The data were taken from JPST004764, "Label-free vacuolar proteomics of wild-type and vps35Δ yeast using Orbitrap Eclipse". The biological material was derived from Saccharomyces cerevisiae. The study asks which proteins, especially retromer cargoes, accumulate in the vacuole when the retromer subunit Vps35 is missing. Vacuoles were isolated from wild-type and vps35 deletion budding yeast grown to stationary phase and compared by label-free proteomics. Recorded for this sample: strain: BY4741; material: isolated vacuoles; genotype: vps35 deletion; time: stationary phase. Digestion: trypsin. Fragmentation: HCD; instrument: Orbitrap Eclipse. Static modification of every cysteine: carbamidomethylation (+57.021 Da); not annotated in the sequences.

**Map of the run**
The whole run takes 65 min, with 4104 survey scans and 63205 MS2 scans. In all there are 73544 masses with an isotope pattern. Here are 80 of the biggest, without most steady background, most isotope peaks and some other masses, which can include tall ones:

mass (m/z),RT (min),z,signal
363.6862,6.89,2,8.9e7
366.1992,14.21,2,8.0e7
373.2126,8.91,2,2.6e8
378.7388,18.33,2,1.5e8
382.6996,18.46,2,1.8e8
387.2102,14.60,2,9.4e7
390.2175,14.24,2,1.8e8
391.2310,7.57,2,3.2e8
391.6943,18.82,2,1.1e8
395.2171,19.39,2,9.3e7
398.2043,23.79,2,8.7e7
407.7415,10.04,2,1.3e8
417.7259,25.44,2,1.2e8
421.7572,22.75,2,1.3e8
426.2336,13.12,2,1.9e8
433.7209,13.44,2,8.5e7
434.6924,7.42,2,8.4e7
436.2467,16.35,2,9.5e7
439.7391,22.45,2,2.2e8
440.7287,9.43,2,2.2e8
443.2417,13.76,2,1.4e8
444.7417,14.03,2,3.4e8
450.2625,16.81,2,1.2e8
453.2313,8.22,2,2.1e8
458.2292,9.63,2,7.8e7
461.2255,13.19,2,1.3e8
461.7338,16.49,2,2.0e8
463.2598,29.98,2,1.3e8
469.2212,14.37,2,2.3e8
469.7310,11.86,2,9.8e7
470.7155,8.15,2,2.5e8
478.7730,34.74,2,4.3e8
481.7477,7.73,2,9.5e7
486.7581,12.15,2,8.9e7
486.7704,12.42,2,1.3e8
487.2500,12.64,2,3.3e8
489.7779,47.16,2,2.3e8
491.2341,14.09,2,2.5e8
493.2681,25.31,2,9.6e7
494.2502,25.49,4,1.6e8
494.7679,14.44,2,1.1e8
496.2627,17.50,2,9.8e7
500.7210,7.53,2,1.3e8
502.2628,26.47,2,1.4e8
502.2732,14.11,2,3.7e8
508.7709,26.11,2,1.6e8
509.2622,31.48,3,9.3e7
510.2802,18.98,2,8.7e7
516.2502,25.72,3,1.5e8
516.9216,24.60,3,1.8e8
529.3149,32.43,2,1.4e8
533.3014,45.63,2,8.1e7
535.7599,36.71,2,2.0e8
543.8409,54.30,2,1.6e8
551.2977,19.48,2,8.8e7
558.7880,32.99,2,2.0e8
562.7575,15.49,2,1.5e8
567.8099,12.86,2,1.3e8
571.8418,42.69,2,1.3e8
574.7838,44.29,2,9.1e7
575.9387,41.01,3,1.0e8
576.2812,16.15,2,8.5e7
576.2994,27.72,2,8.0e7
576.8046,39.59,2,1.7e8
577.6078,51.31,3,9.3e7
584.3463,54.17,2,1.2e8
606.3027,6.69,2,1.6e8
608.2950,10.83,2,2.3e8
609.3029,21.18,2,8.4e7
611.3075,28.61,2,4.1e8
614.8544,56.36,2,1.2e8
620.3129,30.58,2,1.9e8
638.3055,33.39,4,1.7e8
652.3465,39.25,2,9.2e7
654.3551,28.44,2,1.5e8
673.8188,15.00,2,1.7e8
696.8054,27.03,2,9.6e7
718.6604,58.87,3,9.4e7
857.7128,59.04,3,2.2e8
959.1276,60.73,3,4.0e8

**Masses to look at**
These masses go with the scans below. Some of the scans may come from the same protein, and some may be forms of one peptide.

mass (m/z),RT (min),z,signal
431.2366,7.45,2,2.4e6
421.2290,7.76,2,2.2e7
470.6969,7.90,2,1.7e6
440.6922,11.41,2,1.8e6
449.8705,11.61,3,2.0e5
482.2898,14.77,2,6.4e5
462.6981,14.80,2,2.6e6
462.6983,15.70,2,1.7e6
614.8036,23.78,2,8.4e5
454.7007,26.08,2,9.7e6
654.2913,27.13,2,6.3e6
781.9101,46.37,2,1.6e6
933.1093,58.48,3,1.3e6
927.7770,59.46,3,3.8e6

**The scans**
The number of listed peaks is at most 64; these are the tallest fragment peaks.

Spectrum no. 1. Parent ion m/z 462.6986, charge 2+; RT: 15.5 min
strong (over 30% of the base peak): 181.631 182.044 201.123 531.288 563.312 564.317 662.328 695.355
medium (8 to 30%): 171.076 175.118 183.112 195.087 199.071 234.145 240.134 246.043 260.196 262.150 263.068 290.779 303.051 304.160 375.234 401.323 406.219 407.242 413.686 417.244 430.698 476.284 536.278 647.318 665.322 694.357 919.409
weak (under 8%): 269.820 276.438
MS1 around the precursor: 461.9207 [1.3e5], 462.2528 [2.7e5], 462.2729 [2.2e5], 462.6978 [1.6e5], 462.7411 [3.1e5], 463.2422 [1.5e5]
Putative peptide: DM(ox)MNLER (secure, 99%)
Protein: Low-affinity phosphate transporter PHO91 (PHO91, P27514)
Assigned peaks:
ion	m/z
y5	662.328
y4	531.288
y1	175.118
b2	263.068
precursor-64^2	430.698
b2-64	199.071
y2	304.160
y3	417.244

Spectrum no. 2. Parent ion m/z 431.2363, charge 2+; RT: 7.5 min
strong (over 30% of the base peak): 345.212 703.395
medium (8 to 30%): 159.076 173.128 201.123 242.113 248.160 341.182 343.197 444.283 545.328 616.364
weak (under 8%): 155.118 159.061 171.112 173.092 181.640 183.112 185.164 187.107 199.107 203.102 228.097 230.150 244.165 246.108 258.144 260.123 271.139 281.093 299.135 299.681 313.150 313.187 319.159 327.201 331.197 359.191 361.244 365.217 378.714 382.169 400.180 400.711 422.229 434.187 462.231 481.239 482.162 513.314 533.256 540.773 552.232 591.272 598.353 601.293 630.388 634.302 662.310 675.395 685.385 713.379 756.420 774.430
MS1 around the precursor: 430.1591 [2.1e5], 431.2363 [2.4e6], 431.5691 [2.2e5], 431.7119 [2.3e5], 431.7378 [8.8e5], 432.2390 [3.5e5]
Putative peptide: SASATVPTK (secure, 99%)
Protein: Deoxyuridine 5'-triphosphate nucleotidohydrolase (DUT1, P33317)
Assigned peaks:
ion	m/z
y3	345.212
y7	703.395
b2	159.076
y5	545.328
y6	616.364
y4	444.283
y7-18^2	343.197
int(TV-28)	173.128
int(SAT-18)	242.113
y2	248.160
int(TV)	201.123
y3-18	327.201
b3-18	228.097
y7-18	685.385
int(SAT)	260.123
int(TV-18)	183.112
b3	246.108
int(PT)	199.107
y8-18^2	378.714
b5-18	400.180
y8	774.430
precursor-18^2	422.229
b4-18	299.135
int(PT-28)	171.112
int(AT)	173.092
y2-18	230.150
int(SATV)	359.191
y8-18	756.420
y6-18	598.353
y6-18^2	299.681
Likely co-fragmented peptide: EVTVDGDK, 2+, precursor 431.71. Ions: y3 319.159, y4 434.187, y5 533.256, y6 634.302

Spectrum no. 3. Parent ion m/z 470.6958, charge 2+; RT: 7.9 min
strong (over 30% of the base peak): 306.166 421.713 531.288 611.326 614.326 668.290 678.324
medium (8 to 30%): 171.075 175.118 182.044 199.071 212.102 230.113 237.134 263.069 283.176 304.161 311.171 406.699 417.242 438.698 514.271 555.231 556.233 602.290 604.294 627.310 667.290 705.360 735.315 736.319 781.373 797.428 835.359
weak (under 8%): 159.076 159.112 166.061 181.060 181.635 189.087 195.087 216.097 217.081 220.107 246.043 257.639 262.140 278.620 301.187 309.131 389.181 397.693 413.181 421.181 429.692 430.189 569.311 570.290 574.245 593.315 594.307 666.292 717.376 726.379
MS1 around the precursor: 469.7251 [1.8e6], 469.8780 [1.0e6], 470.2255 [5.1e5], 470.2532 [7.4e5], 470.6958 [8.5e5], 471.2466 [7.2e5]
Relative to scan 1, this peptide measures about 15.99 Da heavier. Shared peaks include scan 1's b2, y1, y2, y3 and y4. Shifted by that mass: that scan's y5 to 678.324.
Putative peptide: DM(ox)M(ox)NLER (secure, 99%)
Protein: Low-affinity phosphate transporter PHO91 (PHO91, P27514)
Assigned peaks:
ion	m/z
y5-64	614.326
y5	678.324
y4	531.288
precursor-64^2	438.698
y1	175.118
y2	304.161
y3	417.242
b2-64	199.071
b2	263.069
y6^2	413.181
Likely co-fragmented peptide: AASVPPGGQR, 2+, precursor 470.25. Ions: b3 230.113, y5 514.271, y6 611.326, y8 797.428

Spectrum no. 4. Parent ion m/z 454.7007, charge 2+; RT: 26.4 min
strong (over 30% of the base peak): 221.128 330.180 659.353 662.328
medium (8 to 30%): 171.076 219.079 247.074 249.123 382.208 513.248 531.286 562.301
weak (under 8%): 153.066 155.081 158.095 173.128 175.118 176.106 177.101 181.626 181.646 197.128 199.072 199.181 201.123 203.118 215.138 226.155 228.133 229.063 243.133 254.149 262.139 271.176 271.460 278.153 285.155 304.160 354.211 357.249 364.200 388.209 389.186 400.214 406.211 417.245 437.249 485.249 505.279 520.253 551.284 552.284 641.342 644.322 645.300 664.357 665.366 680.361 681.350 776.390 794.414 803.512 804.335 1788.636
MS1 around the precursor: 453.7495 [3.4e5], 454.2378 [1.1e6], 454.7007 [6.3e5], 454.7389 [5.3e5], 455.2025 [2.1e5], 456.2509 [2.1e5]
Against scan 1, the neutral mass is about 16.00 Da lighter. Recurring here: that scan's y1, y2, y3, y4 and y5. Moved by the same mass: that scan's b2 to 247.074.
Putative peptide: DMMNLER (secure, 99%)
Protein: Low-affinity phosphate transporter PHO91 (PHO91, P27514)
Assigned peaks:
ion	m/z
y5	662.328
y4	531.286
a2	219.079
b2	247.074
y3	417.245
y1	175.118
y5-17	645.300
y2	304.160
b2-18	229.063
y3-17	400.214
y5-18	644.322

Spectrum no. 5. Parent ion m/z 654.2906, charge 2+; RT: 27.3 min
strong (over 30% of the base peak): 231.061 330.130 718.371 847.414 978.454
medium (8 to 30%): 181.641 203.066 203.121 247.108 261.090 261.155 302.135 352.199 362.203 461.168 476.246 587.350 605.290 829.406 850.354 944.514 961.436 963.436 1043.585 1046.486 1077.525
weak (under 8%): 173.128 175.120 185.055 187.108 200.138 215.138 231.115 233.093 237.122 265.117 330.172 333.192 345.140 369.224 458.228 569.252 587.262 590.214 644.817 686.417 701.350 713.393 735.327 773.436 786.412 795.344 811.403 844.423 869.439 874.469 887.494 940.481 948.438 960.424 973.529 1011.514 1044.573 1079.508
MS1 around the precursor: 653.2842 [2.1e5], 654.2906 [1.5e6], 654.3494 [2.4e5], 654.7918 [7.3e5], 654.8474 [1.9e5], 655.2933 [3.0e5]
Putative peptide: DDVMELENTNK (secure, 99%)
Protein: Low-affinity phosphate transporter PHO91 (PHO91, P27514)
Assigned peaks:
ion	m/z
y8	978.454
y7	847.414
b3	330.130
y6	718.371
b2	231.061
y5	605.290
y4	476.246
y7-18	829.406
a2	203.066
y8-17	961.436
a3	302.135
int(ME)	261.090
y2	261.155
y3	362.203
y9	1077.525
int(VM-28)	203.121
b4	461.168
b5	590.214
int(ENT)	345.140
y6-17	701.350
int(VM)	231.115
int(LENT)	458.228
int(ME-28)	233.093
Likely co-fragmented peptide: YTVGNSVAGLQAK, 2+, precursor 654.35. Ions: b2 265.117, y6 587.350, y7 686.417, y9 887.494, y10 944.514, y11 1043.585

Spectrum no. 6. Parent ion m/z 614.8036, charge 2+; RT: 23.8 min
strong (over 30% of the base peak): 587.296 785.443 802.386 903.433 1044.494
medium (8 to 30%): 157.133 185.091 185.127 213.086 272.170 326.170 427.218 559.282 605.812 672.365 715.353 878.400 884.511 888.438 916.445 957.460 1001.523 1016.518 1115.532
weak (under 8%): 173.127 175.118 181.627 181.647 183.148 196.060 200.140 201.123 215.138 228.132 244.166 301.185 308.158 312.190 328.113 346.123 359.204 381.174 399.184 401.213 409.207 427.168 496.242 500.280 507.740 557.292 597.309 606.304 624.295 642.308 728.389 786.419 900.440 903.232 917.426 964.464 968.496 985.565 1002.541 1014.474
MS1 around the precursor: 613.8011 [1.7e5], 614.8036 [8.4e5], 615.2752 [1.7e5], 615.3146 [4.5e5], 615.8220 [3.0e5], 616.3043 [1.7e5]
Putative peptide: DPITSQPMSPR (secure, 99%)
Protein: Low-affinity phosphate transporter PHO91 (PHO91, P27514)
Assigned peaks:
ion	m/z
y8	903.433
y5	587.296
y7	802.386
b2	213.086
y2	272.170
y9	1016.518
b3	326.170
a2	185.091
y6	715.353
b4	427.218
b4-18	409.207
int(IT)	215.138
b3-18	308.158
y1	175.118
b5-18	496.242
y10^2	557.292
int(PIT)	312.190
b6	642.308
y3	359.204
b6-18	624.295

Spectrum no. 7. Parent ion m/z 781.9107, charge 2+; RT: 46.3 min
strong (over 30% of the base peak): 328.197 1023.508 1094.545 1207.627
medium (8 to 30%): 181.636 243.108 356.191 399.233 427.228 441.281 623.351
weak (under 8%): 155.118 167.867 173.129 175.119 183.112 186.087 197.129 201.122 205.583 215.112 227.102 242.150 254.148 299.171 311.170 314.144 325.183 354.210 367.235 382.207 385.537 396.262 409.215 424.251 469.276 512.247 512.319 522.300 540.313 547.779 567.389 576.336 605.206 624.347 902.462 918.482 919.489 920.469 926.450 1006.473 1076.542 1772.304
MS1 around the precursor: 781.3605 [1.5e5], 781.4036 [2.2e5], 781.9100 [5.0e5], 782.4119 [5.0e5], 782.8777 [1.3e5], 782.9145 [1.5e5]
Putative peptide: GGAGIIAPSTDSLTFR (secure, 99%)
Protein: Low-affinity phosphate transporter PHO91 (PHO91, P27514)
Assigned peaks:
ion	m/z
y9	1023.508
y10	1094.545
y11	1207.627
a5	328.197
b5	356.191
b4	243.108
a6	441.281
y5	623.351
a7	512.319
b6	469.276
b7	540.313
a4	215.112
b7-18	522.300
int(SL-28)	173.129
y10-18	1076.542
y8	926.450
y9-17	1006.473
int(SL)	201.122
y10^2	547.779
int(AGI)	242.150
int(GAGI)	299.171
int(SL-18)	183.112
b3	186.087
y1	175.119

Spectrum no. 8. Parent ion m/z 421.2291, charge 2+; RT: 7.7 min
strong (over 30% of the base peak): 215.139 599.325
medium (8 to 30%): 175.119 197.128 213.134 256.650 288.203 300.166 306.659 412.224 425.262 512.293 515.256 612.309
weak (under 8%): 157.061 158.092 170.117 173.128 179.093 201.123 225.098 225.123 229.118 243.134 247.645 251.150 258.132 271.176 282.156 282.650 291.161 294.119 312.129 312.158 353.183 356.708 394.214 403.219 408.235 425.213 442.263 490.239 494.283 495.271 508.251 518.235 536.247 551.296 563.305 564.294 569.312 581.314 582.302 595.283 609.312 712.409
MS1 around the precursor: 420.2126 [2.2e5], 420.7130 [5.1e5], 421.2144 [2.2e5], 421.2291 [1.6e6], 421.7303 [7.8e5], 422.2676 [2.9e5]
Putative peptide: ELSSHLR (secure, 99%)
Protein: Low-affinity phosphate transporter PHO91 (PHO91, P27514)
Assigned peaks:
ion	m/z
y5	599.325
a2	215.139
precursor-18^2	412.224
y4	512.293
y2	288.203
y3	425.262
y5^2	300.166
y1	175.119
y4^2	256.650
y5-17	582.302
y6	712.409
b2-18	225.123
y5-18	581.314
int(LS)	201.123
y6^2	356.708
b5-18	536.247
b2	243.134
int(SSH)	312.129
y5-18^2	291.161
y3-17	408.235
b3-18	312.158
y4-18^2	247.645
y4-18	494.283
int(SH)	225.098
y4-17	495.271
int(LSSH)	425.213
y2-17	271.176
int(HL)	251.150
int(SSH-18)	294.119
y1-17	158.092
int(LS-28)	173.128

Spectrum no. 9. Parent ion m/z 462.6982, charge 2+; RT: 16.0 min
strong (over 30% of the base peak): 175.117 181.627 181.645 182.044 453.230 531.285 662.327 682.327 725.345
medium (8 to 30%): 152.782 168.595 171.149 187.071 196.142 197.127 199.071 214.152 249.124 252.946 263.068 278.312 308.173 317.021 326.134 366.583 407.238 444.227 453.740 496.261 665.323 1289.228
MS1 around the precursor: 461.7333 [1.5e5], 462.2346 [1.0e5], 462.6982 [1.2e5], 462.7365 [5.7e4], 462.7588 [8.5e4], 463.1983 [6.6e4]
The same precursor as scan 1 and at about the same time. The peaks in common include that scan's b2, y1, y4 and y5.
Putative peptide: DM(ox)MNLER (probable, 95%)
Protein: Low-affinity phosphate transporter PHO91 (PHO91, P27514)
Assigned peaks:
ion	m/z
y5	662.327
y4	531.285
y1	175.117
b2-64	199.071
b2	263.068

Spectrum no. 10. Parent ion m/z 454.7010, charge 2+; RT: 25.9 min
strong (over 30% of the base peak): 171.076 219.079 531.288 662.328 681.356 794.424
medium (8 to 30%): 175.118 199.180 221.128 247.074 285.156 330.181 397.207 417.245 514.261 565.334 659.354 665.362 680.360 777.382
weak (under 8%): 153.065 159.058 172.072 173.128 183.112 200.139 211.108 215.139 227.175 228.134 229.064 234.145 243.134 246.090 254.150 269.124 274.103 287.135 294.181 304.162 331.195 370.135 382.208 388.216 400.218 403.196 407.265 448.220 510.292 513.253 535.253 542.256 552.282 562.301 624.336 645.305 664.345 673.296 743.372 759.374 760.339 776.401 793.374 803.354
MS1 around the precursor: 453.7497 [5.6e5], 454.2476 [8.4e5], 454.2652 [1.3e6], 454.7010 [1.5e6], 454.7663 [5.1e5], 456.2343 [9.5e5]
Same precursor as scan 4 and at about the same time. The peaks in common include that scan's b2, y1, y2, y3, y4 and y5.
Putative peptide: DMMNLER (secure, 99%)
Protein: Low-affinity phosphate transporter PHO91 (PHO91, P27514)
Assigned peaks:
ion	m/z
y5	662.328
a2	219.079
y4	531.288
y3	417.245
y1	175.118
b2	247.074
y4-17	514.261
y5-17	645.305
y2	304.162
int(NL)	228.134
int(MN)	246.090
int(LE)	243.134
int(LE-28)	215.139
b2-18	229.064
y2-17	287.135
int(NL-28)	200.139
y3-17	400.218
y6	793.374

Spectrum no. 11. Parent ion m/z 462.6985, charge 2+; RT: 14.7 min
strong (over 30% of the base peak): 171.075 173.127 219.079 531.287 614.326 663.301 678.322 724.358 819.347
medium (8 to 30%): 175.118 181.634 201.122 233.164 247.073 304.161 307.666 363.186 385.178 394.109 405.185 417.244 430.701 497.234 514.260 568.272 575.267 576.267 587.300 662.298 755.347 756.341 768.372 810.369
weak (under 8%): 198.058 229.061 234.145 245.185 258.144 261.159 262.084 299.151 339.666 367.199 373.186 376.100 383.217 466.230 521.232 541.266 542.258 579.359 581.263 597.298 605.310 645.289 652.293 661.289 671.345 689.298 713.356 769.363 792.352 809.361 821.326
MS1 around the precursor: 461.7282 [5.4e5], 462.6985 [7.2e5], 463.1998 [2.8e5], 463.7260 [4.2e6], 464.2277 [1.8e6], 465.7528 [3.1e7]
The same precursor as scan 1. A modification may sit on another residue here, which would move the fragments between the two sites. Shared peaks include scan 1's y1, y2, y3 and y4.
Putative peptide: DMM(ox)NLER (secure, 99%)
Protein: Low-affinity phosphate transporter PHO91 (PHO91, P27514)
Assigned peaks:
ion	m/z
y4	531.287
y5-64	614.326
y5	678.322
a2	219.079
y1	175.118
y2	304.161
y3	417.244
precursor-64^2	430.701
y4-17	514.260
y6^2	405.185
b2	247.073
y5-64^2	307.666
b3	394.109
y5-17	661.289
b2-18	229.061
b3-18	376.100
y6-64^2	373.186
y5^2	339.666
y6	809.361

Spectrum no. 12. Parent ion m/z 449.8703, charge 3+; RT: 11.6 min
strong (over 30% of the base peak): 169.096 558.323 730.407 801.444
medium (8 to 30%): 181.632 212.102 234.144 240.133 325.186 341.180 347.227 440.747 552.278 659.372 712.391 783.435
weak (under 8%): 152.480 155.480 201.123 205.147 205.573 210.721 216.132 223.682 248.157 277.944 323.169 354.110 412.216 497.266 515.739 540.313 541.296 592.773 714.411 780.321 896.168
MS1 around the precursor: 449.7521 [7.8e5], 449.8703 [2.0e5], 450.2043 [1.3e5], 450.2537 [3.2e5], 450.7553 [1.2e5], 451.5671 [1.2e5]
Putative peptide: YPGHIACDGETK (probable, 90%)
Protein: Free methionine-R-sulfoxide reductase (YKL069W, P36088)
Assigned peaks:
ion	m/z
y7	780.321
y11^2	592.773
y2	248.157
y9^2	515.739

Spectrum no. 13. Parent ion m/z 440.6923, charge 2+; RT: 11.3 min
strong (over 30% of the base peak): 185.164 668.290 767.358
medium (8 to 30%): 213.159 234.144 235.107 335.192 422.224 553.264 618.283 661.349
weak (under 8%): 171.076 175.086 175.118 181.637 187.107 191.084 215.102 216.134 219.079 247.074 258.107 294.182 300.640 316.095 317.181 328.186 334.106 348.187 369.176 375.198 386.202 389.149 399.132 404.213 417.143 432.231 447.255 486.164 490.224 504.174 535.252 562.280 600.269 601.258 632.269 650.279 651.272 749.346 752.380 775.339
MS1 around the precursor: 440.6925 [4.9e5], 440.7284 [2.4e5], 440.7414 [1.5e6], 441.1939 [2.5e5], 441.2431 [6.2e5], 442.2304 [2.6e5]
Putative peptide: DFQDAER (favoured, 70%); or other (outside chance, 30%)
Protein: Low-affinity phosphate transporter PHO91 (PHO91, P27514), if the peptide is right
Assigned peaks:
ion	m/z
a2	235.107
y5	618.283
y4	490.224
y5-17	601.258
y3	375.198
y1	175.118
y5-18	600.269
y5-18^2	300.640

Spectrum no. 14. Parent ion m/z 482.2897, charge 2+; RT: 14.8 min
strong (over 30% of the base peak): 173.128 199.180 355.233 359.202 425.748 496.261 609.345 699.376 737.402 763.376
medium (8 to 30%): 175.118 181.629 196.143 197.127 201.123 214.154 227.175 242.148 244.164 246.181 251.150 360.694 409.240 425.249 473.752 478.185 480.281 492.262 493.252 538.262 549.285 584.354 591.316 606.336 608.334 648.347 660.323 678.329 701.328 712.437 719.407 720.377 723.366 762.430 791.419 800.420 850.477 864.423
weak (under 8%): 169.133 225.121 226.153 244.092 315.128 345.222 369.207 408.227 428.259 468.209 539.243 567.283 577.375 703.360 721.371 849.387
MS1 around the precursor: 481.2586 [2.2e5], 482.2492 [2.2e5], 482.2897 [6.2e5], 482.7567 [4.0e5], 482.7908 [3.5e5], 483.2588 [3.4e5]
Putative peptide: ILQLHPSR (secure, 99%)
Protein: Low-affinity phosphate transporter PHO91 (PHO91, P27514)
Assigned peaks:
ion	m/z
y6	737.402
y3	359.202
y5	609.345
y7^2	425.748
y4	496.261
a2	199.180
b3	355.233
y6-17^2	360.694
y6-17	720.377
y1	175.118
int(LH)	251.150
b2	227.175
y6^2	369.207
Likely co-fragmented peptide: QIDQAYVK, 2+, precursor 482.76. Ions: b2 242.148, y2 246.181, y3 409.240, y4 480.281, y5 608.334, y6 723.366

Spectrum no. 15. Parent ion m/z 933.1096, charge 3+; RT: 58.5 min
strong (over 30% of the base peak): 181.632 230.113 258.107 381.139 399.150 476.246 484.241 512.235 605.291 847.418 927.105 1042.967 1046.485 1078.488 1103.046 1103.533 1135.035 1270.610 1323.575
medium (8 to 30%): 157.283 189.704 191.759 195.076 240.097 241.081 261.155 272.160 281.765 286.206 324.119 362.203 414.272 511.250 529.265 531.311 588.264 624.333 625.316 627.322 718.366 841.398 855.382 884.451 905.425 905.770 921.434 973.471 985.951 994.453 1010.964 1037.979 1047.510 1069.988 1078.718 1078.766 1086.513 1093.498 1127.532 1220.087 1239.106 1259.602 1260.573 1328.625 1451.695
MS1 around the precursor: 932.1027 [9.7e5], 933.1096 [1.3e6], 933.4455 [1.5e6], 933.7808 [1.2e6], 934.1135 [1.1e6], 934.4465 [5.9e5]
Relative to scan 5, this peptide measures about 1489.74 Da heavier. Recurring here: that scan's y2, y3, y4, y5, y6 and y7.
Putative peptide: QETGLIANYNELKDDVM(ox)ELENTNK (secure, 99%)
Protein: Low-affinity phosphate transporter PHO91 (PHO91, P27514)
Assigned peaks:
ion	m/z
y18^2	1078.488
precursor-18^3	927.105
b4-17	399.150
b5-17	512.235
y19^2	1135.035
y4	476.246
y11	1323.575
a2	230.113
y7	847.418
y17^2	1042.967
y5	605.291
y22^2	1270.610
b2	258.107
b5-18	511.250
y8	994.453
y18-17^2	1069.988
b2-18	240.097
y21^2	1220.087
y2	261.155
b2-17	241.081
y16^2	985.951
y6	718.366
b22-17^2	1260.573
b6-17	625.316
y12	1451.695
b9-17	973.471
b12-18	1328.625
y3	362.203
b5	529.265
b10-18	1086.513
y9	1093.498
b6-18	624.333
y5-17	588.264
int(TGL)	272.160

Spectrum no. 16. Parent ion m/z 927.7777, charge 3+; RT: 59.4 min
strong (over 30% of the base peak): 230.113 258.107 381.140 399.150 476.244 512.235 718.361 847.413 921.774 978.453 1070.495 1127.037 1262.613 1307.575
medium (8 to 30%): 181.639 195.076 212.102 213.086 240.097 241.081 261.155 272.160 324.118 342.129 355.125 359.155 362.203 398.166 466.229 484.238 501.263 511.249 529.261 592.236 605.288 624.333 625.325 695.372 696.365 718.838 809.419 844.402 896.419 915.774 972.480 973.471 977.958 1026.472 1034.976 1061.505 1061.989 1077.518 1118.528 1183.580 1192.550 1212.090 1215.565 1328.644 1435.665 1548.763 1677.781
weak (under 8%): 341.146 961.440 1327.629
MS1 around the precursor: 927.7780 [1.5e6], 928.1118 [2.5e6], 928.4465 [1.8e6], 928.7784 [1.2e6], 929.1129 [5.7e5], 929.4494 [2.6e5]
Against scan 15, this peptide measures about 16.00 Da lighter. The peaks in common include scan 15's b2, b5, y2, y3, y4, y5 and y7. Moved by the same mass, divided by the ion's charge: that scan's y8 to 978.453, y9 to 1077.518, y11 to 1307.575, y16^2 to 977.958, y17^2 to 1034.976.
Putative peptide: QETGLIANYNELKDDVMELENTNK (secure, 99%)
Protein: Low-affinity phosphate transporter PHO91 (PHO91, P27514)
Assigned peaks:
ion	m/z
y18^2	1070.495
b4-17	399.150
y19^2	1127.037
precursor-18^3	921.774
y8	978.453
b5-17	512.235
y11	1307.575
y22^2	1262.613
y7	847.413
b2	258.107
a2	230.113
y4	476.244
y17^2	1034.976
y12	1435.665
y5	605.288
y21^2	1212.090
b2-18	240.097
y9	1077.518
y19-17^2	1118.528
y3	362.203
b2-17	241.081
b6-18	624.333
y15^2	896.419
b5-18	511.249
y10	1192.550
b12-18	1328.644
y2	261.155
y13	1548.763
b11-18	1215.565
b3-17	342.129
y16^2	977.958
y18-17^2	1061.989
b3	359.155
int(TGL)	272.160
b5	529.261
b7-18	695.372
y17-17^2	1026.472
y20^2	1183.580
b4-18	398.166
b9-18	972.480
y14	1677.781
b8-18	809.419
a5	501.263
b3-18	341.146

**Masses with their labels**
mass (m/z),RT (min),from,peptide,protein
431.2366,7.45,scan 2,SASATVPTK,DUT1
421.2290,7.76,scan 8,ELSSHLR,PHO91
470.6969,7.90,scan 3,DM(ox)M(ox)NLER,PHO91
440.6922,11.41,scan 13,DFQDAER (uncertain),"PHO91, if the peptide is right"
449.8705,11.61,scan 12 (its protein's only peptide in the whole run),YPGHIACDGETK,YKL069W (rests on one peptide)
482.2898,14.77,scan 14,ILQLHPSR,PHO91
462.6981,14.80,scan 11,DMM(ox)NLER,PHO91
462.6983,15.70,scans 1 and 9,DM(ox)MNLER,PHO91
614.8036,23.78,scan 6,DPITSQPMSPR,PHO91
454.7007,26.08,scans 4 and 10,DMMNLER,PHO91
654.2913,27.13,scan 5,DDVMELENTNK,PHO91
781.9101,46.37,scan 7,GGAGIIAPSTDSLTFR,PHO91
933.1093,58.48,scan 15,QETGLIANYNELKDDVM(ox)ELENTNK,PHO91
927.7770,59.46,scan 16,QETGLIANYNELKDDVMELENTNK,PHO91

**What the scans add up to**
- Scans 1, 3, 4, 5, 6, 7, 8, 9, 10, 11, 14, 15 and 16: 7 peptides of Low-affinity phosphate transporter PHO91 (PHO91, P27514). These scans cover residues 91-114, 334-340, 353-359, 394-409, 496-506 and 672-679 of its 894 residues. Scan 13 may belong here too.